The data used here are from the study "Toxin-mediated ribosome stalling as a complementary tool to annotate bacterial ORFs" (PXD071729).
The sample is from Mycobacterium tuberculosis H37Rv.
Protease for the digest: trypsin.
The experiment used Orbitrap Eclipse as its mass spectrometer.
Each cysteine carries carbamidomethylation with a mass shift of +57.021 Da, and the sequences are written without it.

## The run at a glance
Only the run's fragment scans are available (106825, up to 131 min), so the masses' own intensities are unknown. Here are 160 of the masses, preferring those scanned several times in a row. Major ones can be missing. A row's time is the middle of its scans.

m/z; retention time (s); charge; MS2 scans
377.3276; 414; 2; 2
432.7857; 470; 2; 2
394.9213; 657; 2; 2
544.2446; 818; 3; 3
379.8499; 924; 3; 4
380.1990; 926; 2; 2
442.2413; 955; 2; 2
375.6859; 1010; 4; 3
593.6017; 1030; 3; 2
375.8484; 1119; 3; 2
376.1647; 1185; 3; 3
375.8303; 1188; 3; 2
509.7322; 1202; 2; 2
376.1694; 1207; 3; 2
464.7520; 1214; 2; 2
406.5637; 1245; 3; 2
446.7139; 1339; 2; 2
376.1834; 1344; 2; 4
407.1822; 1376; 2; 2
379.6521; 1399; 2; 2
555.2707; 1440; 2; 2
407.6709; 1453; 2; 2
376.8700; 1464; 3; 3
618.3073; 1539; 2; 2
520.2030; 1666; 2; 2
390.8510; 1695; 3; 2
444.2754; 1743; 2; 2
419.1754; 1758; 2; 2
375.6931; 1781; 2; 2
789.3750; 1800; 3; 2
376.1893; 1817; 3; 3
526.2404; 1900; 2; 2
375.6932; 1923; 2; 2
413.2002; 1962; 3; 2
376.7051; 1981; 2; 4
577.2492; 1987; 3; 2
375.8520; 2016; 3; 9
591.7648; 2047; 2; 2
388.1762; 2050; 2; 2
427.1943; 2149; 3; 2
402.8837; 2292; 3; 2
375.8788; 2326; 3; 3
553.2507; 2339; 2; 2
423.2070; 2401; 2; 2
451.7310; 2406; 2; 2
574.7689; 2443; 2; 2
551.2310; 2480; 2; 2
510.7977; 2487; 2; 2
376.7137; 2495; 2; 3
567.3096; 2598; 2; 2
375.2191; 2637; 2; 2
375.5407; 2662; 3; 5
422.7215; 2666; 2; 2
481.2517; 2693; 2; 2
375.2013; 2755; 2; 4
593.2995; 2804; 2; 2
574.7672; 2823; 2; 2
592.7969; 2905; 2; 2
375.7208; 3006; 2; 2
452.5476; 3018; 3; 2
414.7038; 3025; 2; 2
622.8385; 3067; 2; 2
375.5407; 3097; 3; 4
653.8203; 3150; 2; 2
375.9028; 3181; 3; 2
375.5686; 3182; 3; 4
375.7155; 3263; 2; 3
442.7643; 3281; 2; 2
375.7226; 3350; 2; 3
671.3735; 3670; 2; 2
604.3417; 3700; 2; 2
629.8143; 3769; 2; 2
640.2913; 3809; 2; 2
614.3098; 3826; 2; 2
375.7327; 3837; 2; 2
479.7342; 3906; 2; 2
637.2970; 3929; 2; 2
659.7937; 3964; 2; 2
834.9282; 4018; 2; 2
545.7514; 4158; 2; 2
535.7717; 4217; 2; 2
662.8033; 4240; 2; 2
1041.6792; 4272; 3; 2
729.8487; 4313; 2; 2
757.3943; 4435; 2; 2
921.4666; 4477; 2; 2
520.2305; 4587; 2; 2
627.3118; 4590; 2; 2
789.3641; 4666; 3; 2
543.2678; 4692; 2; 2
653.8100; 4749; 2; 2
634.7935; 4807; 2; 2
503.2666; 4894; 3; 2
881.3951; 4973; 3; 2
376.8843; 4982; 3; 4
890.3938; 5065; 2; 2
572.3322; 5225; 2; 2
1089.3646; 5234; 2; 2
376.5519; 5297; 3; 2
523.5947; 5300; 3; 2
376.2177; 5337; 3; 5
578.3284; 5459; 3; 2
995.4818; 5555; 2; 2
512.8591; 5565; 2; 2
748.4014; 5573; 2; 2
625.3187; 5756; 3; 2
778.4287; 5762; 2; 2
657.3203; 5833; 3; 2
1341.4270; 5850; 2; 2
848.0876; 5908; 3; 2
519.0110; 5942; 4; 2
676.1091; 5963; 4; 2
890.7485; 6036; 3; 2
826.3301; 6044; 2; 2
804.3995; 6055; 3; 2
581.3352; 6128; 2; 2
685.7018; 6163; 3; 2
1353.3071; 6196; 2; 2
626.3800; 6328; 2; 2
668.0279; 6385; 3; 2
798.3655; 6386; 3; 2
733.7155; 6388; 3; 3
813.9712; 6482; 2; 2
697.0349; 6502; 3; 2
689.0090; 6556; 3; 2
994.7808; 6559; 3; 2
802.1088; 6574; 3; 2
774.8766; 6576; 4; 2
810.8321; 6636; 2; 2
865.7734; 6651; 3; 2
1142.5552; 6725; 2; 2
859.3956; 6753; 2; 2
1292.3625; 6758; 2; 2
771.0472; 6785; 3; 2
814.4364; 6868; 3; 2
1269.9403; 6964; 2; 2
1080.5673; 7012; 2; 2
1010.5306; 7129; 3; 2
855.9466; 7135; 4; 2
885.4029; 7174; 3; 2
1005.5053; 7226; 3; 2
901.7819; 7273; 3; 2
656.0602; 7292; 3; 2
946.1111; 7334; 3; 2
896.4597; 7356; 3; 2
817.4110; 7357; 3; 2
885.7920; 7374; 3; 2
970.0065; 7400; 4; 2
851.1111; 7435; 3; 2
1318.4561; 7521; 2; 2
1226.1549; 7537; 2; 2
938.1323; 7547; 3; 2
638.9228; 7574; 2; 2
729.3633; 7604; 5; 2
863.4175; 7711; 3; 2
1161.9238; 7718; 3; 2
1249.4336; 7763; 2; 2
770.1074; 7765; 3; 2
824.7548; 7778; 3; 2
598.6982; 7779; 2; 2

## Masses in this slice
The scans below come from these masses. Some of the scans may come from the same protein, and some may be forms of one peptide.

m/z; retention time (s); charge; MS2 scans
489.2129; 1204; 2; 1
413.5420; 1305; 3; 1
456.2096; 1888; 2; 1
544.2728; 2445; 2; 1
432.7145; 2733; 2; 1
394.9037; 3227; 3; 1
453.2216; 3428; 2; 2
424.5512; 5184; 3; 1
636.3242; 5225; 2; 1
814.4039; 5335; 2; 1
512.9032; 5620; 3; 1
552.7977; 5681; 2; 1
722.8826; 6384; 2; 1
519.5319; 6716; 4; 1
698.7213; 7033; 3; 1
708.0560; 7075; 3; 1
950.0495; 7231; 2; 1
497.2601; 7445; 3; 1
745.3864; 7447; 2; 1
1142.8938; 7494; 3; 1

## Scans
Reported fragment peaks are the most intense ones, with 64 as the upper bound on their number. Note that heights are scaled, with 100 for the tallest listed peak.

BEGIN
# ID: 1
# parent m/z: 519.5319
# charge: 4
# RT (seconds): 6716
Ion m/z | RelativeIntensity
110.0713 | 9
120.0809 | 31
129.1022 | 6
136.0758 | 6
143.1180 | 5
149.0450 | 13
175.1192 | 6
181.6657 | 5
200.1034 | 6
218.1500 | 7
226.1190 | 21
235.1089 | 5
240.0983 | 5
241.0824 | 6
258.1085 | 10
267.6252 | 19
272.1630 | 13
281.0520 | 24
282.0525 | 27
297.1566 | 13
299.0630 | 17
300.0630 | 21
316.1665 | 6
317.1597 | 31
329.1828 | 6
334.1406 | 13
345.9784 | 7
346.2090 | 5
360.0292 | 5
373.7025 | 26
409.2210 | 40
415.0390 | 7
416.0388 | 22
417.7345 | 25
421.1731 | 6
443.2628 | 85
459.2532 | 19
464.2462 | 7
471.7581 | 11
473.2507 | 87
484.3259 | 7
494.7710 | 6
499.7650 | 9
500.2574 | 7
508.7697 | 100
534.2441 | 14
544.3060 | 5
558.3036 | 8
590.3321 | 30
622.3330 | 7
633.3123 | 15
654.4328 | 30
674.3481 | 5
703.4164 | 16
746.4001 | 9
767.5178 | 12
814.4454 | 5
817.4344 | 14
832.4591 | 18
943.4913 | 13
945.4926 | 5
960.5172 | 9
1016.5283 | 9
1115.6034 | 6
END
Match: HSTAHVLAQAVQELFPQAK
P(correct): 0.99
From: Threonine--tRNA ligase (thrS, P9WFT5)
Peak identities: y(2) (218.1500), y(3) (346.2090), y(4) (443.2628), y(5) (590.3321), y(6) (703.4164), y(7) (832.4591), y(8) (960.5172), b(5) (534.2441), b(5)^2 (267.6252), b(6) (633.3123), b(6)^2 (317.1597), b(7) (746.4001), b(7)^2 (373.7025), b(8) (817.4344), b(8)^2 (409.2210), b(9) (945.4926), b(9)^2 (473.2507), b(10) (1016.5283), b(10)^2 (508.7697), b(11) (1115.6034), b(11)^2 (558.3036), b(12)^2 (622.3330), y(1)-18 (129.1022), y(3)-17 (329.1828), y(7)-18 (814.4454), y(8)-17 (943.4913), y(8)-18^2 (471.7581), b(9)-18^2 (464.2462), b(10)-18^2 (499.7650), b(10)-17^2 (500.2574), int. AQ (200.1034), int. PQ (226.1190), int. QE-18 (240.0983), int. QE (258.1085), int. PQA (297.1566), immonium H (110.0713), immonium F (120.0809)

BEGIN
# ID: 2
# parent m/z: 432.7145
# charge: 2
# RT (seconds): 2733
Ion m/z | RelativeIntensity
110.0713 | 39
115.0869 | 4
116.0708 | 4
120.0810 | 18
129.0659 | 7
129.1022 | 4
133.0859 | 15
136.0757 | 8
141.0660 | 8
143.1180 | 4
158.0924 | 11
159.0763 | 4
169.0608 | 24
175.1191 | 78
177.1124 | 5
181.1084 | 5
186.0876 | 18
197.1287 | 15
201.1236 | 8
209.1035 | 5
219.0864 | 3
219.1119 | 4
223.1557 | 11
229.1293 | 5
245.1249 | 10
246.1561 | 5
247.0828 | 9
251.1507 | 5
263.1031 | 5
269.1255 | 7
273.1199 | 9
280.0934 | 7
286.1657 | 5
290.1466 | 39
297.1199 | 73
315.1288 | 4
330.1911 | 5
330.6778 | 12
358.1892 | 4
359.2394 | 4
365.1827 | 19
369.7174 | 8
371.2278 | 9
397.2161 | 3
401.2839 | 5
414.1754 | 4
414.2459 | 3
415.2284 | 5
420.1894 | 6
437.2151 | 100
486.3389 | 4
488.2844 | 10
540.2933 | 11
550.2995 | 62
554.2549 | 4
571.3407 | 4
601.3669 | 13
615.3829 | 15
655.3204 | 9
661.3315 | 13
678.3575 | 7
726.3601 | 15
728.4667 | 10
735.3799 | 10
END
Match: EGQLFDR
P(correct): 0.99
From: Threonine--tRNA ligase (thrS, P9WFT5)
Peak identities: y(1) (175.1191), y(2) (290.1466), y(3) (437.2151), y(4) (550.2995), y(5) (678.3575), y(6) (735.3799), b(3) (315.1288), y(1)-17 (158.0924), y(2)-17 (273.1199), y(3)-17 (420.1894), y(5)-17 (661.3315), y(5)-18^2 (330.6778), b(2)-18 (169.0608), b(3)-18 (297.1199), a(2) (159.0763), int. GQ (186.0876), int. FD (263.1031), immonium F (120.0810)

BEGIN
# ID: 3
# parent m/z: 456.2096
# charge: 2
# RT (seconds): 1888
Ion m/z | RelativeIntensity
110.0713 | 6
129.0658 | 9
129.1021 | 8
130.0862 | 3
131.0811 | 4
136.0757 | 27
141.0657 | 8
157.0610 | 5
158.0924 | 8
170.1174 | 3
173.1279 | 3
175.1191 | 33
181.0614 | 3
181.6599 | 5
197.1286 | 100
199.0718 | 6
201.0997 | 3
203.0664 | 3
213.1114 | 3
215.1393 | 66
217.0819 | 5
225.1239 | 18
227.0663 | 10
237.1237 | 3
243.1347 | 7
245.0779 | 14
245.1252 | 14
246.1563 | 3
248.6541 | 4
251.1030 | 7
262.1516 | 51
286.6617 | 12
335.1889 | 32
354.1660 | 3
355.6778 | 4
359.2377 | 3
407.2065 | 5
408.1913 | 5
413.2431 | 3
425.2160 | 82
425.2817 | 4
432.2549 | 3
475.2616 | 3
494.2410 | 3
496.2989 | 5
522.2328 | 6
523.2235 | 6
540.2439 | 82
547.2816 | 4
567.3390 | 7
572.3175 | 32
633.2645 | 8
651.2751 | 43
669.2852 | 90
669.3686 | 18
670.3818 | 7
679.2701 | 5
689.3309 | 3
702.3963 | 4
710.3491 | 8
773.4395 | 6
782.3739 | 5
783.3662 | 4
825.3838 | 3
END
Match: ELEDYSR
P(correct): 0.99
From: Threonine--tRNA ligase (thrS, P9WFT5)
Peak identities: y(1) (175.1191), y(2) (262.1516), y(3) (425.2160), y(4) (540.2439), y(5) (669.2852), y(6) (782.3739), b(2) (243.1347), y(1)-17 (158.0924), y(2)-17 (245.1252), y(3)-18 (407.2065), y(3)-17 (408.1913), y(4)-18 (522.2328), y(5)-18 (651.2751), b(2)-18 (225.1239), b(3)-18 (354.1660), a(2) (215.1393), int. ED-28 (217.0819), int. ED-18 (227.0663), int. ED (245.0779), int. YS (251.1030), immonium Y (136.0757)

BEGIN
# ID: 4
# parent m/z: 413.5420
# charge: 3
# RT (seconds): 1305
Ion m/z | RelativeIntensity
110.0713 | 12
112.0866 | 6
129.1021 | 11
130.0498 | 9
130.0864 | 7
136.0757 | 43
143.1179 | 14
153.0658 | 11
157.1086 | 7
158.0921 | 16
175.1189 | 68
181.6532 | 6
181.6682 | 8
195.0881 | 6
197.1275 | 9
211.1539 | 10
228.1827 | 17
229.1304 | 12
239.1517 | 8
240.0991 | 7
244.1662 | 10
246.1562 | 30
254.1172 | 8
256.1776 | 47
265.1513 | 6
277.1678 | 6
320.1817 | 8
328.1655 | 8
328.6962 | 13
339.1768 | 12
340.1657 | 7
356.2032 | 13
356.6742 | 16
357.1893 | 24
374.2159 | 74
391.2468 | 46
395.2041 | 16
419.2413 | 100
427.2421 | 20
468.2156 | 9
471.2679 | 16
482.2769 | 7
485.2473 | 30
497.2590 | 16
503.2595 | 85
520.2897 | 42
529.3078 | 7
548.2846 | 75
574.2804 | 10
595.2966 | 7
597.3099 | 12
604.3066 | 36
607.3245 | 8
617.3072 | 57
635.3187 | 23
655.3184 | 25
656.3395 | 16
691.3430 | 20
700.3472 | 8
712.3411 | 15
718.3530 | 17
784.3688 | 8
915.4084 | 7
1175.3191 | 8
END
Match: RVYESTEQAR
P(correct): 0.99
From: Threonine--tRNA ligase (thrS, P9WFT5)
Peak identities: y(1) (175.1189), y(2) (246.1562), y(3) (374.2159), y(4) (503.2595), y(5) (604.3066), y(6) (691.3430), b(2) (256.1776), b(3) (419.2413), b(4) (548.2846), b(5) (635.3187), y(1)-18 (157.1086), y(1)-17 (158.0921), y(2)-17 (229.1304), y(3)-18 (356.2032), y(3)-17 (357.1893), y(4)-18 (485.2473), b(2)-17 (239.1517), b(5)-18 (617.3072), b(6)-18 (718.3530), a(2) (228.1827), a(3) (391.2468), a(4) (520.2897), a(5) (607.3245), immonium R-17 (112.0866), immonium Y (136.0757)

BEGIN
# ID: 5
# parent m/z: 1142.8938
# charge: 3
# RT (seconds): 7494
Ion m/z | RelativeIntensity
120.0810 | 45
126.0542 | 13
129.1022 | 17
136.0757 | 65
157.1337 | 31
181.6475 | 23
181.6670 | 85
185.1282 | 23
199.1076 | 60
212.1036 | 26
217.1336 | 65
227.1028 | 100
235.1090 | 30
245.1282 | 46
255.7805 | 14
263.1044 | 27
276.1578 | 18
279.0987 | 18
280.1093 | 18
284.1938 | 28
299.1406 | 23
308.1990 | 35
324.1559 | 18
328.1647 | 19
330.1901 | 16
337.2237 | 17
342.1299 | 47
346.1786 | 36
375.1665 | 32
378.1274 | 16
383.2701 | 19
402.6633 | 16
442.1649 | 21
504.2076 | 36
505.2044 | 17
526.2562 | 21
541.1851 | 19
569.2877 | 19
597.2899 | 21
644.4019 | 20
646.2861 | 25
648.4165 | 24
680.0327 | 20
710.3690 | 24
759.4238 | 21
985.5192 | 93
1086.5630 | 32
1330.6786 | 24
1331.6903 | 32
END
Match: LGIGPPITDGFYYDFDVPEPFTPEDLAALEK
P(correct): 0.90
From: Threonine--tRNA ligase (thrS, P9WFT5)
Peak identities: y(2) (276.1578), y(6) (644.4019), y(7) (759.4238), y(9) (985.5192), y(10) (1086.5630), y(12) (1330.6786), b(3) (284.1938), b(7) (648.4165), y(1)-18 (129.1022), int. PPI (308.1990), int. PEP (324.1559), int. PFT-18 (328.1647), int. PED (342.1299), int. PFT (346.1786), int. DFD (378.1274), int. PEDLAA (597.2899), immonium F (120.0810), immonium Y (136.0757), y(12) isotope (1331.6903)

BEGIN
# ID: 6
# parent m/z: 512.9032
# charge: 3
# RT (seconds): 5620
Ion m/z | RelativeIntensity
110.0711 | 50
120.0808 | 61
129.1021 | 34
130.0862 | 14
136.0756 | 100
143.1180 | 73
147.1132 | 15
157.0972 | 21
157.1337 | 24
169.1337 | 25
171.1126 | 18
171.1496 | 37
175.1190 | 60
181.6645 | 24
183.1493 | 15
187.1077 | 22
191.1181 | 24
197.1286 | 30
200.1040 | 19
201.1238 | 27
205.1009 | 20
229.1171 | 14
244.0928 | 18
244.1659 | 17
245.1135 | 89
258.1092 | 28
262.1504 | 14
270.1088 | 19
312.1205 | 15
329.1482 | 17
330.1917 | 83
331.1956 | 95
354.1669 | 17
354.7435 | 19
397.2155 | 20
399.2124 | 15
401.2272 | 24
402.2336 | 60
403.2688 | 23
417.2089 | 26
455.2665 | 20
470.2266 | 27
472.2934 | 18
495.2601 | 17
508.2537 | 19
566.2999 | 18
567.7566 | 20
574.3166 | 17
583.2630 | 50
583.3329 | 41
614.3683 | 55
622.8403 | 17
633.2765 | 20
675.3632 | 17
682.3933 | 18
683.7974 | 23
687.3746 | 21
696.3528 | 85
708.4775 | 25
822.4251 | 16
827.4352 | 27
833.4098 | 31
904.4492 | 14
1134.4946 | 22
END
Match: GLTMDDAHIFCTR
P(correct): 0.99
From: Threonine--tRNA ligase (thrS, P9WFT5)
Peak identities: y(1) (175.1190), y(4) (583.2630), y(5) (696.3528), y(6) (833.4098), y(6)^2 (417.2089), y(7) (904.4492), y(9) (1134.4946), y(9)^2 (567.7566), y(10)^2 (633.2765), y(11)^2 (683.7974), b(2) (171.1126), a(2) (143.1180), a(3) (244.1659), immonium H (110.0711), immonium F (120.0808)

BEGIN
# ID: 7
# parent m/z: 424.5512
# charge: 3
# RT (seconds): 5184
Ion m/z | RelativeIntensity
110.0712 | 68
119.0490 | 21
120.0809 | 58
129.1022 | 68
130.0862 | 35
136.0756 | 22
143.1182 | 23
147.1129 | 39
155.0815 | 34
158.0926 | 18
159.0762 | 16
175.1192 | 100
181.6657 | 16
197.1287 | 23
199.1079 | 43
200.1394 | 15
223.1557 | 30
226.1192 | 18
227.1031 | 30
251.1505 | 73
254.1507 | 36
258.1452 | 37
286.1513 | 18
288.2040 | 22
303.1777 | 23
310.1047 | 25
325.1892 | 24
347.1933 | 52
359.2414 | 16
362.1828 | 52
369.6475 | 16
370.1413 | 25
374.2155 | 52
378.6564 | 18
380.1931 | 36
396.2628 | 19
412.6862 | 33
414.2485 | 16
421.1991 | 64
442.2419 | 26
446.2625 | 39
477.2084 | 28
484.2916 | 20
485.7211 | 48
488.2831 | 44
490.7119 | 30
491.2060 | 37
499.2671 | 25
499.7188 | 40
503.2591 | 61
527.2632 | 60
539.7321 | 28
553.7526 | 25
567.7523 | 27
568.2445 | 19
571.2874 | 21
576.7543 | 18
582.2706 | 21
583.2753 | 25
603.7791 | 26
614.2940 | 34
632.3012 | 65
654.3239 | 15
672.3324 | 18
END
Match: HLEFIEEAQR
P(correct): 0.99
From: Threonine--tRNA ligase (thrS, P9WFT5)
Peak identities: y(1) (175.1192), y(2) (303.1777), y(3) (374.2155), y(4) (503.2591), y(5) (632.3012), b(2) (251.1505), b(3) (380.1931), b(4) (527.2632), y(1)-17 (158.0926), y(2)-17 (286.1513), y(5)-18 (614.2940), b(3)-18 (362.1828), a(2) (223.1557), a(4) (499.2671), immonium H (110.0712), immonium F (120.0809)

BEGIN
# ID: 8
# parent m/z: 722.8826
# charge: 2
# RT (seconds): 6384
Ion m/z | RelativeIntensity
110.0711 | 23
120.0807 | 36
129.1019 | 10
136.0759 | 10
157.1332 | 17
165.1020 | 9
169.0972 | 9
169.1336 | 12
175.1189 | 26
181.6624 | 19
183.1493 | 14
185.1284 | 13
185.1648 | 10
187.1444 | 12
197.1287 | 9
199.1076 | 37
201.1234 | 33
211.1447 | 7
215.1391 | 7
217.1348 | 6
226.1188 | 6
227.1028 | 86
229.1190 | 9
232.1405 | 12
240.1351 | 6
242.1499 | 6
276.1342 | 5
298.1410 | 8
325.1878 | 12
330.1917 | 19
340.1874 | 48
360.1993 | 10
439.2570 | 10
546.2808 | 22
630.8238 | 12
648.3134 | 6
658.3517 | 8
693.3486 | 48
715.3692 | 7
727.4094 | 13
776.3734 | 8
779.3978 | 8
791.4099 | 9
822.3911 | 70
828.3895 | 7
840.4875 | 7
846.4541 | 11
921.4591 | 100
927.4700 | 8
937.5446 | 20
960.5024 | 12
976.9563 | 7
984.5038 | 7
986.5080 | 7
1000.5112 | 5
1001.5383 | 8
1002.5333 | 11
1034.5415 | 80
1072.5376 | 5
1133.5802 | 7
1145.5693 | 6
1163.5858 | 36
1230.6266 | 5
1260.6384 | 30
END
Match: IAPEIVEFWQGR
P(correct): 0.99
From: Pyridoxine 5'-phosphate oxidase (pdxH, P9WIJ1)
Peak identities: y(1) (175.1189), y(2) (232.1405), y(3) (360.1993), y(4) (546.2808), y(5) (693.3486), y(6) (822.3911), y(7) (921.4591), y(8) (1034.5415), y(9) (1163.5858), y(10) (1260.6384), y(10)^2 (630.8238), b(2) (185.1284), y(9)-18 (1145.5693), a(2) (157.1332), int. AP (169.0972), int. PE-28 (199.1076), int. VE-28 (201.1234), int. PE (227.1028), int. VE (229.1190), int. APE (298.1410), int. PEI (340.1874), int. PEIV (439.2570), int. PEIVEF (715.3692), immonium F (120.0807)

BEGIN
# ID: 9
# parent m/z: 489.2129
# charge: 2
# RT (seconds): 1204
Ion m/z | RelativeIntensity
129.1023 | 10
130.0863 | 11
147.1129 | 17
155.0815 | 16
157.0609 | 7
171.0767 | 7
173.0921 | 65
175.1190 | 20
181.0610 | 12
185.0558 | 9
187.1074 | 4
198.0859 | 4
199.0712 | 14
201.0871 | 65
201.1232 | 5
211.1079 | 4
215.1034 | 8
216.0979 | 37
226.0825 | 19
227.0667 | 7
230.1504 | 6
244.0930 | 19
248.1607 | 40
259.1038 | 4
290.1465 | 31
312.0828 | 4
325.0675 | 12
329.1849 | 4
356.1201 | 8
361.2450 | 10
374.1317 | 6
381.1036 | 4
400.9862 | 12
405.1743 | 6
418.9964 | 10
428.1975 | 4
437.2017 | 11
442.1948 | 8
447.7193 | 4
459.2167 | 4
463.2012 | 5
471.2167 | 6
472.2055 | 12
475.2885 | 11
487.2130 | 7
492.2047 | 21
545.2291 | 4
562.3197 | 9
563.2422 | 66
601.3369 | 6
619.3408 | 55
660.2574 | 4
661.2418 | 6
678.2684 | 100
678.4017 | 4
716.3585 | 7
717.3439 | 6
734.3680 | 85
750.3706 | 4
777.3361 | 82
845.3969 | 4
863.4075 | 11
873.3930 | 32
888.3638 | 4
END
Match: AEVDASDDR
P(correct): 0.99
From: Threonine--tRNA ligase (thrS, P9WFT5)
Peak identities: y(1) (175.1190), y(2) (290.1465), y(3) (405.1743), y(4) (492.2047), y(5) (563.2422), y(6) (678.2684), y(7) (777.3361), b(2) (201.0871), y(5)-18 (545.2291), y(6)-18 (660.2574), y(6)-17 (661.2418), y(8)-18 (888.3638), a(2) (173.0921), int. VD-28 (187.1074), int. VD (215.1034)
Looks chimeric with: NEDGSNITK (2+), giving y(1) (147.1129), b(2) (244.0930), y(2) (248.1607), y(3) (361.2450), y(4) (475.2885), y(5) (562.3197), y(6) (619.3408), y(7) (734.3680), y(8) (863.4075)

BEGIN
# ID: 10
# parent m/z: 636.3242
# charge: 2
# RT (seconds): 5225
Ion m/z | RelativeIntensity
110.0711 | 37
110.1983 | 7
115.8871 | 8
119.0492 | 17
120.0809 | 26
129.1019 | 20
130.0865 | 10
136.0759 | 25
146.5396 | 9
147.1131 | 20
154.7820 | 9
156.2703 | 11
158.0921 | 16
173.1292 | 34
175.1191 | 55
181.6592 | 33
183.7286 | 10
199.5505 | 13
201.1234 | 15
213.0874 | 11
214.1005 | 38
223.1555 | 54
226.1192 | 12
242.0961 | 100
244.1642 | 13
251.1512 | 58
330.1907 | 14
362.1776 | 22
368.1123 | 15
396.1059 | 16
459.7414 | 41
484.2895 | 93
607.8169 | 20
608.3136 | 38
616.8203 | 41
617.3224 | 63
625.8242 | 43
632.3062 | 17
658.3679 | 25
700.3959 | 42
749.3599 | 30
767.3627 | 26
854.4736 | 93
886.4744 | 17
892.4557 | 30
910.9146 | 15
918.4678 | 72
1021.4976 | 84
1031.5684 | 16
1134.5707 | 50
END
The same neutral mass as scan 7, in a different charge state. The peaks in common include that scan's b(2), y(1) and y(5).
Match: HLEFIEEAQR
P(correct): 0.99
From: Threonine--tRNA ligase (thrS, P9WFT5)
Peak identities: y(1) (175.1191), y(5) (632.3062), y(7) (892.4557), y(8) (1021.4976), b(2) (251.1512), y(1)-17 (158.0921), a(2) (223.1555), immonium H (110.0711), immonium F (120.0809)

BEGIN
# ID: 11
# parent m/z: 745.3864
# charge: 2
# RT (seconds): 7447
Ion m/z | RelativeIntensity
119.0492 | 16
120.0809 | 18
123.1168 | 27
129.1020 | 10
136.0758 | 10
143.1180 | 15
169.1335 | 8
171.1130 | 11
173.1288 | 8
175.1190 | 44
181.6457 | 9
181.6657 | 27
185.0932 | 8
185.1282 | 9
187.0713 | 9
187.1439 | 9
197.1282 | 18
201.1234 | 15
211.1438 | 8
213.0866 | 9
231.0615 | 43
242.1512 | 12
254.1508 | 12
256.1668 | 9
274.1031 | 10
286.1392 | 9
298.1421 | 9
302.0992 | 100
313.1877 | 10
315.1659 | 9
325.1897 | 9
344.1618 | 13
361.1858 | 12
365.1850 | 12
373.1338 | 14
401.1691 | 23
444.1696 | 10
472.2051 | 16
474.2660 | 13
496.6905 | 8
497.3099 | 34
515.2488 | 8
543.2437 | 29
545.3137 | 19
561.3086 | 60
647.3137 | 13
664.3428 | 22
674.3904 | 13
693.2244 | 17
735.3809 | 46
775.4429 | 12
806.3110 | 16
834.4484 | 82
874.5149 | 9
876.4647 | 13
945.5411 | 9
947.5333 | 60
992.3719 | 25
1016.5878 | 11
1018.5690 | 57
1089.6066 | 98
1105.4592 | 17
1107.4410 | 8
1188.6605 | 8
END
Match: DDAVAAIVAW[+3.9949]IADR
P(correct): 0.90
From: Threonine--tRNA ligase (thrS, P9WFT5)
Peak identities: y(1) (175.1190), y(3) (361.1858), y(4) (474.2660), y(5) (664.3428), y(6) (735.3809), y(7) (834.4484), y(8) (947.5333), y(9) (1018.5690), y(10) (1089.6066), b(2) (231.0615), b(3) (302.0992), b(4) (401.1691), b(5) (472.2051), b(6) (543.2437), y(5)-17 (647.3137), a(3) (274.1031), a(6) (515.2488), int. AV-28 (143.1180), int. AV (171.1130), int. AI (185.1282), int. DA (187.0713), int. AVA (242.1512), int. AAI (256.1668), int. DAV (286.1392), int. AVAA (313.1877)

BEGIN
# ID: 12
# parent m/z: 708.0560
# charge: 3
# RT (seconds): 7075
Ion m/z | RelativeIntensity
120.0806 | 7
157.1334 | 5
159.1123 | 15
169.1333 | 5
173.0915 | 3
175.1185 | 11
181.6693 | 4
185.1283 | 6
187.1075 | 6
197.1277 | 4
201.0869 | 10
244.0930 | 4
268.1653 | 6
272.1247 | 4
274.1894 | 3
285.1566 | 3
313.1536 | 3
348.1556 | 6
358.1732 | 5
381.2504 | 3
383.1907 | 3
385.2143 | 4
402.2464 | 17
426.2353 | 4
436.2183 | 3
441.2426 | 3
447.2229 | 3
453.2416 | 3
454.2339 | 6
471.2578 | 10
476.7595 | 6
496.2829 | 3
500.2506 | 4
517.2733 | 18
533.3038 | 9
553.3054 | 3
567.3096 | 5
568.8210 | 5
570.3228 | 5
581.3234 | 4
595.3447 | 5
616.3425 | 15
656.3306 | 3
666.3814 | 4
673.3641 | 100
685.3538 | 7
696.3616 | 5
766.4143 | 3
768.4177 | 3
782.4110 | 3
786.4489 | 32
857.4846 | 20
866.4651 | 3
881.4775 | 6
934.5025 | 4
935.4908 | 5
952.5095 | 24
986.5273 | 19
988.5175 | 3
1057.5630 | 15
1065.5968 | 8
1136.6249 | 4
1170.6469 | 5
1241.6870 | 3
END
Match: SVGNIVDPVALAEALGVDQVR
P(correct): 0.99
From: Methionine--tRNA ligase (metG, P9WFU5)
Peak identities: y(1) (175.1185), y(2) (274.1894), y(3) (402.2464), y(4) (517.2733), y(5) (616.3425), y(6) (673.3641), y(7) (786.4489), y(8) (857.4846), y(9) (986.5273), y(10) (1057.5630), y(11) (1170.6469), y(12) (1241.6870), b(2) (187.1075), b(4) (358.1732), b(5) (471.2578), b(6) (570.3228), b(7) (685.3538), b(8) (782.4110), b(9) (881.4775), b(10) (952.5095), b(11) (1065.5968), b(12) (1136.6249), y(3)-17 (385.2143), y(4)-17 (500.2506), y(6)-17 (656.3306), y(15)-17^2 (768.4177), b(5)-18 (453.2416), b(5)-17 (454.2339), b(6)-17 (553.3054), b(10)-18 (934.5025), b(10)-17 (935.4908), a(2) (159.1123), int. AL-28 (157.1334), int. PV-28 (169.1333), int. AE-28 (173.0915), int. AL (185.1283), int. PV (197.1277), int. AE (201.0869), int. DQ (244.0930), int. PVA (268.1653), int. AEA (272.1247), int. GNI (285.1566), int. PVAL (381.2504), int. DPVA (383.1907)

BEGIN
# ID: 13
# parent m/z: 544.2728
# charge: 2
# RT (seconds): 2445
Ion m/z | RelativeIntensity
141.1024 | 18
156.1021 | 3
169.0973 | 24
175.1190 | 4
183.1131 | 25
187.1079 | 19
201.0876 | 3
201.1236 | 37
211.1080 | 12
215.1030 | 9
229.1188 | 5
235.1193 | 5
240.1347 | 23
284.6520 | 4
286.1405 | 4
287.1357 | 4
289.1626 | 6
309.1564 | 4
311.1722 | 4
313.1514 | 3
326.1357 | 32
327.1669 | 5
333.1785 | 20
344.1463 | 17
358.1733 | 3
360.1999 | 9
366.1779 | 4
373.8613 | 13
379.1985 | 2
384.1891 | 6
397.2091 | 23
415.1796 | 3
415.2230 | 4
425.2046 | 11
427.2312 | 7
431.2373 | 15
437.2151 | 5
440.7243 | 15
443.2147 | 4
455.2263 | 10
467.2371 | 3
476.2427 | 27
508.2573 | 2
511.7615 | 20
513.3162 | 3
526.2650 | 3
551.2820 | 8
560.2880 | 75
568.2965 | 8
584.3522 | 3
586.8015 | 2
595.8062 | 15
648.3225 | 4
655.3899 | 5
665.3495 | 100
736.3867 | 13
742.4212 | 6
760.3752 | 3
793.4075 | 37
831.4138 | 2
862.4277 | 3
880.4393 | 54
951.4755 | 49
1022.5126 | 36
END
Match: GLDEVVDGAGR
P(correct): 0.90
From: Uncharacterized protein (ERS007739_04695, A0A916LFV4)
Peak identities: y(1) (175.1190), y(4) (360.1999), b(3) (286.1405), b(4) (415.1796)
Looks chimeric with: EVDVAPAASGAPHAAGGR (3+), giving b(2) (229.1188), y(3) (289.1626), b(3) (344.1463), y(5) (431.2373), b(4) (443.2147), y(6) (568.2965), y(7) (665.3495), y(8) (736.3867), y(9) (793.4075), y(10) (880.4393), y(11) (951.4755), y(12) (1022.5126)

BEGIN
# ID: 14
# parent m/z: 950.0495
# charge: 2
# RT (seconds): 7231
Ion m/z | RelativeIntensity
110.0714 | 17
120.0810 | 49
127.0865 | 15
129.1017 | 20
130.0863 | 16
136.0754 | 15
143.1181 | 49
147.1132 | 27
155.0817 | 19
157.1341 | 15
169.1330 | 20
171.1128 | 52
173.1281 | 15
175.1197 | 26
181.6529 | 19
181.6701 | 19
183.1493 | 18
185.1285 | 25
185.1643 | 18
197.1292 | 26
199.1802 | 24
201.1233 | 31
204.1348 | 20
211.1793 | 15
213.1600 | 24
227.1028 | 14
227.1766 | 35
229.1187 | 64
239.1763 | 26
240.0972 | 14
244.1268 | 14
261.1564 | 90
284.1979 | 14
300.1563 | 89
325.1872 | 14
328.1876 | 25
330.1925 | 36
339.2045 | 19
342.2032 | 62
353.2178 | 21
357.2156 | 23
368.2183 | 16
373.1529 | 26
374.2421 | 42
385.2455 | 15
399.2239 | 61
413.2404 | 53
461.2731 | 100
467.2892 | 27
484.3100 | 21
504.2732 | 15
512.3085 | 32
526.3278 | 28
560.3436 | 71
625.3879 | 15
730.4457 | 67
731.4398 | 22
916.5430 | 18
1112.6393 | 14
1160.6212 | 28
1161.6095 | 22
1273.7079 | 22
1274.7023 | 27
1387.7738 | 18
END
Match: VALDLLLDESVGIVSLGGK selected as M+1
P(correct): 0.99
From: Protein PhoH2 (phoH2, O53443)
Peak identities: y(1) (147.1132), y(2) (204.1348), y(3) (261.1564), y(4) (374.2421), y(5) (461.2731), y(6) (560.3436), y(8) (730.4457), y(10) (916.5430), y(12) (1160.6212), y(13) (1273.7079), b(2) (171.1128), b(3) (284.1979), b(4) (399.2239), b(5) (512.3085), b(6) (625.3879), y(1)-18 (129.1017), y(1)-17 (130.0863), y(3)-17 (244.1268), y(4)-17 (357.2156), a(2) (143.1181), int. ALD (300.1563), int. LDL (342.2032), int. ALDL (413.2404), y(13) isotope (1274.7023)

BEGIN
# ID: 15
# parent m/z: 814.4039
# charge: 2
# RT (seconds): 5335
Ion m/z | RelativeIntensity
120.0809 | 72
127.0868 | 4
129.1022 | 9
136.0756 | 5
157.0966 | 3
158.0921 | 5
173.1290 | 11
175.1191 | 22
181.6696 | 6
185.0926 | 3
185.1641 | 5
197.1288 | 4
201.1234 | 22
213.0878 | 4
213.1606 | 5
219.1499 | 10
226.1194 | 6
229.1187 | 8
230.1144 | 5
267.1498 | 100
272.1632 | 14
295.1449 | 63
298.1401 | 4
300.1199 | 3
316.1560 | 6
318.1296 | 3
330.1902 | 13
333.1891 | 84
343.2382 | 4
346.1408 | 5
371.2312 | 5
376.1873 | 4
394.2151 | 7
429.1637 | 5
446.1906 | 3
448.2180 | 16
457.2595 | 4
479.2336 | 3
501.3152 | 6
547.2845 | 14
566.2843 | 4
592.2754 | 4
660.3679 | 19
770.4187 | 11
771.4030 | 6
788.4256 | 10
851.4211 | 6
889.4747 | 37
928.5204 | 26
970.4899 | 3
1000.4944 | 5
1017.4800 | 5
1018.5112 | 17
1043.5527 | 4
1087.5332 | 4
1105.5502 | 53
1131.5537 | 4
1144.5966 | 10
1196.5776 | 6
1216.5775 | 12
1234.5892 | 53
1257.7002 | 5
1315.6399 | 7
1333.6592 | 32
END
Match: FFVESETQLVDGTR
P(correct): 0.99
From: Methionine--tRNA ligase (metG, P9WFU5)
Peak identities: y(1) (175.1191), y(3) (333.1891), y(4) (448.2180), y(5) (547.2845), y(6) (660.3679), y(7) (788.4256), y(8) (889.4747), y(9) (1018.5112), y(10) (1105.5502), y(11) (1234.5892), y(12) (1333.6592), b(2) (295.1449), b(3) (394.2151), y(1)-17 (158.0921), y(7)-18 (770.4187), y(7)-17 (771.4030), y(10)-18 (1087.5332), y(11)-18 (1216.5775), y(12)-18 (1315.6399), b(5)-18 (592.2754), a(2) (267.1498), int. LV-28 (185.1641), int. VE-28 (201.1234), int. LV (213.1606), int. VE (229.1187), int. TQ (230.1144), int. SET-18 (300.1199), int. SET (318.1296), int. FVE (376.1873), int. SETQ (446.1906), immonium F (120.0809)

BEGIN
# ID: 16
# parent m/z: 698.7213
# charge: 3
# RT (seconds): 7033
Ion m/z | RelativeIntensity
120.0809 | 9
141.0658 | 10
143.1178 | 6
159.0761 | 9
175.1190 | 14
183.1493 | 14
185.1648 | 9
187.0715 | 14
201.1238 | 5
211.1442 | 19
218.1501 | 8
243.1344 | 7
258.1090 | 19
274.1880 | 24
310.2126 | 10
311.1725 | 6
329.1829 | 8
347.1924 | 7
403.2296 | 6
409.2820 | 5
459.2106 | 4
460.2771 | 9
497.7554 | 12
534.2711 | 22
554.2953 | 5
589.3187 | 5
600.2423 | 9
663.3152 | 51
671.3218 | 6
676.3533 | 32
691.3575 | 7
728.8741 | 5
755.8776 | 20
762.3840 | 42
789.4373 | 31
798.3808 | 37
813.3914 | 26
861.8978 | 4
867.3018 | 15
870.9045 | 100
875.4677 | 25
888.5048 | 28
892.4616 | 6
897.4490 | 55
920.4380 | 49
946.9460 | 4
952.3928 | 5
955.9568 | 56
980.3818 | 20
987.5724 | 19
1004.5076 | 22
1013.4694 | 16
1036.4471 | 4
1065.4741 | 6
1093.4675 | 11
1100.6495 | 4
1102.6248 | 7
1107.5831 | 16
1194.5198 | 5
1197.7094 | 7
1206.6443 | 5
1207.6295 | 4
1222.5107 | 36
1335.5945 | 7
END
Match: FAEHDVVVPLVVISELEAK
P(correct): 0.99
From: Protein PhoH2 (phoH2, O53443)
Peak identities: y(2) (218.1501), y(3) (347.1924), y(4) (460.2771), y(5) (589.3187), y(6) (676.3533), y(7) (789.4373), y(8) (888.5048), y(9) (987.5724), y(10) (1100.6495), y(11) (1197.7094), b(5) (600.2423), b(7) (798.3808), b(8) (897.4490), b(9)^2 (497.7554), b(10) (1107.5831), b(10)^2 (554.2953), b(11) (1206.6443), y(2)-17 (201.1238), y(3)-18 (329.1829), int. VPL (310.2126), int. VVPL (409.2820), int. SELE (459.2106), immonium F (120.0809)

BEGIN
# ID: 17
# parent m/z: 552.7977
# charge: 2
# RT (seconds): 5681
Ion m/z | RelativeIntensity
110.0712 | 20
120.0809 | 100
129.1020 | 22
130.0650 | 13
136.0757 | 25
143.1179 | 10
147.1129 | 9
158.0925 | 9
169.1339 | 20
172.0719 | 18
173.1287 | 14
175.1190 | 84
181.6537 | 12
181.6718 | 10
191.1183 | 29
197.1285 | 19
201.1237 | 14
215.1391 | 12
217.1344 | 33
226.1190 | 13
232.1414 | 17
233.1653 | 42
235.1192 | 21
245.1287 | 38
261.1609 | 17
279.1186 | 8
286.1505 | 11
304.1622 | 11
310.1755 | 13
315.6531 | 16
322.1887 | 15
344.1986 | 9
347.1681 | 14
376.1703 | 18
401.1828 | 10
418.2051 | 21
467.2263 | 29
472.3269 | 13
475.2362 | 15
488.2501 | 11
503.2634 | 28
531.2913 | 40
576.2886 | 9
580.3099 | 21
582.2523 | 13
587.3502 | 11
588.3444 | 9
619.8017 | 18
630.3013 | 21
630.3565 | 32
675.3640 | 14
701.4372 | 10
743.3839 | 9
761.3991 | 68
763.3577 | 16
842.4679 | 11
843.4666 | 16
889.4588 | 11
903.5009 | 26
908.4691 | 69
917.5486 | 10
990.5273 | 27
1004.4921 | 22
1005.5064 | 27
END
Match: VPFMVLAGDR
P(correct): 0.99
From: Threonine--tRNA ligase (thrS, P9WFT5)
Peak identities: y(1) (175.1190), y(3) (347.1681), y(4) (418.2051), y(5) (531.2913), y(6) (630.3565), y(7) (761.3991), y(8) (908.4691), y(9)^2 (503.2634), b(2) (197.1285), b(3) (344.1986), b(4) (475.2362), y(1)-17 (158.0925), y(4)-17 (401.1828), y(7)-18 (743.3839), a(2) (169.1339), int. PF-28 (217.1344), int. PF (245.1287), int. FM (279.1186), int. PFM (376.1703), immonium F (120.0809)

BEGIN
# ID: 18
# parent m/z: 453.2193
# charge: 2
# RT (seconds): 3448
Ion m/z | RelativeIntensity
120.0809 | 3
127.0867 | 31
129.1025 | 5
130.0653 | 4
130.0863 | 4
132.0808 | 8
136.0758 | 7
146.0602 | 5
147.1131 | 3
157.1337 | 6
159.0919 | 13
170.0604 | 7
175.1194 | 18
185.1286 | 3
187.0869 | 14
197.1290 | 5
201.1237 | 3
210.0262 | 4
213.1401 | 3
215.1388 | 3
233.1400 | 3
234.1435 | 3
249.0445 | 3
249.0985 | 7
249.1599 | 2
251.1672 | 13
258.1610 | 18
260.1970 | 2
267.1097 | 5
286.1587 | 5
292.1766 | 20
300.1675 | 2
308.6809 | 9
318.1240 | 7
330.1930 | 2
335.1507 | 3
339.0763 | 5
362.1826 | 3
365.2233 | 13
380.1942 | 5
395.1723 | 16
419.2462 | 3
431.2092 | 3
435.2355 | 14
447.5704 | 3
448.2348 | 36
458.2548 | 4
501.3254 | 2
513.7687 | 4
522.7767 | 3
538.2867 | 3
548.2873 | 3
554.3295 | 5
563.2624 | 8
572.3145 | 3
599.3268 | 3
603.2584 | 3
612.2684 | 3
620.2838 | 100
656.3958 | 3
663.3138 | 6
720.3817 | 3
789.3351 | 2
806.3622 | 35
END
Match: VWGDLCR
P(correct): 0.99
From: Threonine--tRNA ligase (thrS, P9WFT5)
Peak identities: y(1) (175.1194), y(2) (335.1507), y(3) (448.2348), y(4) (563.2624), y(5) (620.2838), y(6) (806.3622), b(2) (286.1587), y(2)-17 (318.1240), y(3)-17 (431.2092), y(5)-17 (603.2584), y(6)-17 (789.3351), y(6)-17^2 (395.1723), a(2) (258.1610), immonium W (159.0919)

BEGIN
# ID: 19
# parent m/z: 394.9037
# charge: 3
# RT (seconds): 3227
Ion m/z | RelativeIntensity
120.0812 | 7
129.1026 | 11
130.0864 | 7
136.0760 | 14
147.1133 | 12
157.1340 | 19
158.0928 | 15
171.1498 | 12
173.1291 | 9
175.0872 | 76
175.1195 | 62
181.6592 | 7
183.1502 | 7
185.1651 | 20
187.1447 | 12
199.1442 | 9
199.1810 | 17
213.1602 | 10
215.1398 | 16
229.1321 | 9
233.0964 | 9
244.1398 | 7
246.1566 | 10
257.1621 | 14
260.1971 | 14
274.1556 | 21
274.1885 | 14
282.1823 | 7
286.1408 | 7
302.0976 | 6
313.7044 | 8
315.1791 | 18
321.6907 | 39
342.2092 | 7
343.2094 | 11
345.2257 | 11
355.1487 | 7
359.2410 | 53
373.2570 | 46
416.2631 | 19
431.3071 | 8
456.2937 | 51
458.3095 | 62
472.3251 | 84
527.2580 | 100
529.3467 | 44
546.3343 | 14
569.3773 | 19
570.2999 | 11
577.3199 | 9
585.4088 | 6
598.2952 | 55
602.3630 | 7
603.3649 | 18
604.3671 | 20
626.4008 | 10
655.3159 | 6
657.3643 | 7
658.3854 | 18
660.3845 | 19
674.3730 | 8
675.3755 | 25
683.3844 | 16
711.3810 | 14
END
Match: RGTPDAIVVVR
P(correct): 0.99
From: Threonine--tRNA ligase (thrS, P9WFT5)
Peak identities: y(1) (175.1195), y(2) (274.1885), y(3) (373.2570), y(4) (472.3251), y(5) (585.4088), b(3) (315.1791), b(3)^2 (158.0928), b(5) (527.2580), b(6) (598.2952), b(7) (711.3810), y(2)-17 (257.1621), a(6) (570.2999), a(7) (683.3844)

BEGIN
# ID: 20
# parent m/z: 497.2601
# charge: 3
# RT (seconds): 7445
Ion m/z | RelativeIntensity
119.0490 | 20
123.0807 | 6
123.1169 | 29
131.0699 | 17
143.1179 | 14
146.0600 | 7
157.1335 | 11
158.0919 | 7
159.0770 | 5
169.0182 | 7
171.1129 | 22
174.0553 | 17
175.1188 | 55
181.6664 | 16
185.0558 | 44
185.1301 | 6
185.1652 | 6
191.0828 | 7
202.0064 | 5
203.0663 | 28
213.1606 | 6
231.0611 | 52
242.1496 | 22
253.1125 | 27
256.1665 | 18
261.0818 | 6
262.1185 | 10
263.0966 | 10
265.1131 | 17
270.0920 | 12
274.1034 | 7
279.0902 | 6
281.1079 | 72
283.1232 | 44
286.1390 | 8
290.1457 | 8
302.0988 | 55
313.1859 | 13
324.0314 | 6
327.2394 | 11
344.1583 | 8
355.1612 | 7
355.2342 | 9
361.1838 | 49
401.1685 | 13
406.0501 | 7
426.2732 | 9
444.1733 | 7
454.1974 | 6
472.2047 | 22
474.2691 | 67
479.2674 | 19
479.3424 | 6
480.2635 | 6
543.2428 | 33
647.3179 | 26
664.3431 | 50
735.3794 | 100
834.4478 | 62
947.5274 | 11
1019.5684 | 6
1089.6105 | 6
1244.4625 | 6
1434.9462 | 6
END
The same neutral mass as scan 11, at another charge and at about the same time. The peaks in common include scan 11's y(1), y(3), y(4), y(5), y(6), y(7), y(8) and y(10).
Match: DDAVAAIVAW[+3.9949]IADR
P(correct): 0.90
From: Threonine--tRNA ligase (thrS, P9WFT5)
Peak identities: y(1) (175.1188), y(2) (290.1457), y(3) (361.1838), y(4) (474.2691), y(5) (664.3431), y(6) (735.3794), y(7) (834.4478), y(8) (947.5274), y(10) (1089.6105), b(2) (231.0611), b(3) (302.0988), b(4) (401.1685), b(5) (472.2047), b(6) (543.2428), y(1)-17 (158.0919), y(3)-17 (344.1583), y(5)-17 (647.3179), b(5)-18 (454.1974), a(2) (203.0663), a(3) (274.1034), int. AV-28 (143.1179), int. AI-28 (157.1335), int. AV (171.1129), int. AI (185.1301), int. IV-28 (185.1652), int. IV (213.1606), int. AVA (242.1496), int. AAI (256.1665), int. AW[+3.9949] (262.1185), int. DAV (286.1390), int. AVAA (313.1859), int. VAAI (355.2342)

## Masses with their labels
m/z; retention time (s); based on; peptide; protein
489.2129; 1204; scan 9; AEVDASDDR; thrS
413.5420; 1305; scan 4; RVYESTEQAR; thrS
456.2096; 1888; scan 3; ELEDYSR; thrS
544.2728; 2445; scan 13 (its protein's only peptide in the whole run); GLDEVVDGAGR; Uncharacterized protein (A0A916LFV4) (rests on one peptide)
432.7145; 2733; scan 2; EGQLFDR; thrS
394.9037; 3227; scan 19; RGTPDAIVVVR; thrS
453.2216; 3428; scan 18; VWGDLCR; thrS
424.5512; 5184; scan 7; HLEFIEEAQR; thrS
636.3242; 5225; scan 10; HLEFIEEAQR; thrS
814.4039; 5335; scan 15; FFVESETQLVDGTR; metG
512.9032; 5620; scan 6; GLTMDDAHIFCTR; thrS
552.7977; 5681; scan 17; VPFMVLAGDR; thrS
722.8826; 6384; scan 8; IAPEIVEFWQGR; pdxH
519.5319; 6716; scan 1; HSTAHVLAQAVQELFPQAK; thrS
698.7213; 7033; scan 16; FAEHDVVVPLVVISELEAK; phoH2
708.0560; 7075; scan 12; SVGNIVDPVALAEALGVDQVR; metG
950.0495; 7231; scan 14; VALDLLLDESVGIVSLGGK selected as M+1; phoH2
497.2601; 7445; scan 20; DDAVAAIVAW[+3.9949]IADR; thrS
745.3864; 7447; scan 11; DDAVAAIVAW[+3.9949]IADR; thrS
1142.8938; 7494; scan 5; LGIGPPITDGFYYDFDVPEPFTPEDLAALEK; thrS

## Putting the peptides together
- Scans 1, 2, 3, 4, 5, 6, 7, 9, 10, 11, 17, 18, 19 and 20: 12 peptides of Threonine--tRNA ligase (thrS, P9WFT5). These scans cover residues 41-51, 86-135, 143-159, 203-209, 258-267, 303-309, 418-430, 610-618, 631-640 and 663-676 of its 692 residues.
- Scans 12 and 15: 2 peptides of Methionine--tRNA ligase (metG, P9WFU5). These scans cover residues 132-145 and 303-323 of its 519 residues.
- Scans 14 and 16: 2 peptides of Protein PhoH2 (phoH2, O53443). These scans cover residues 24-42 and 230-248 of its 433 residues.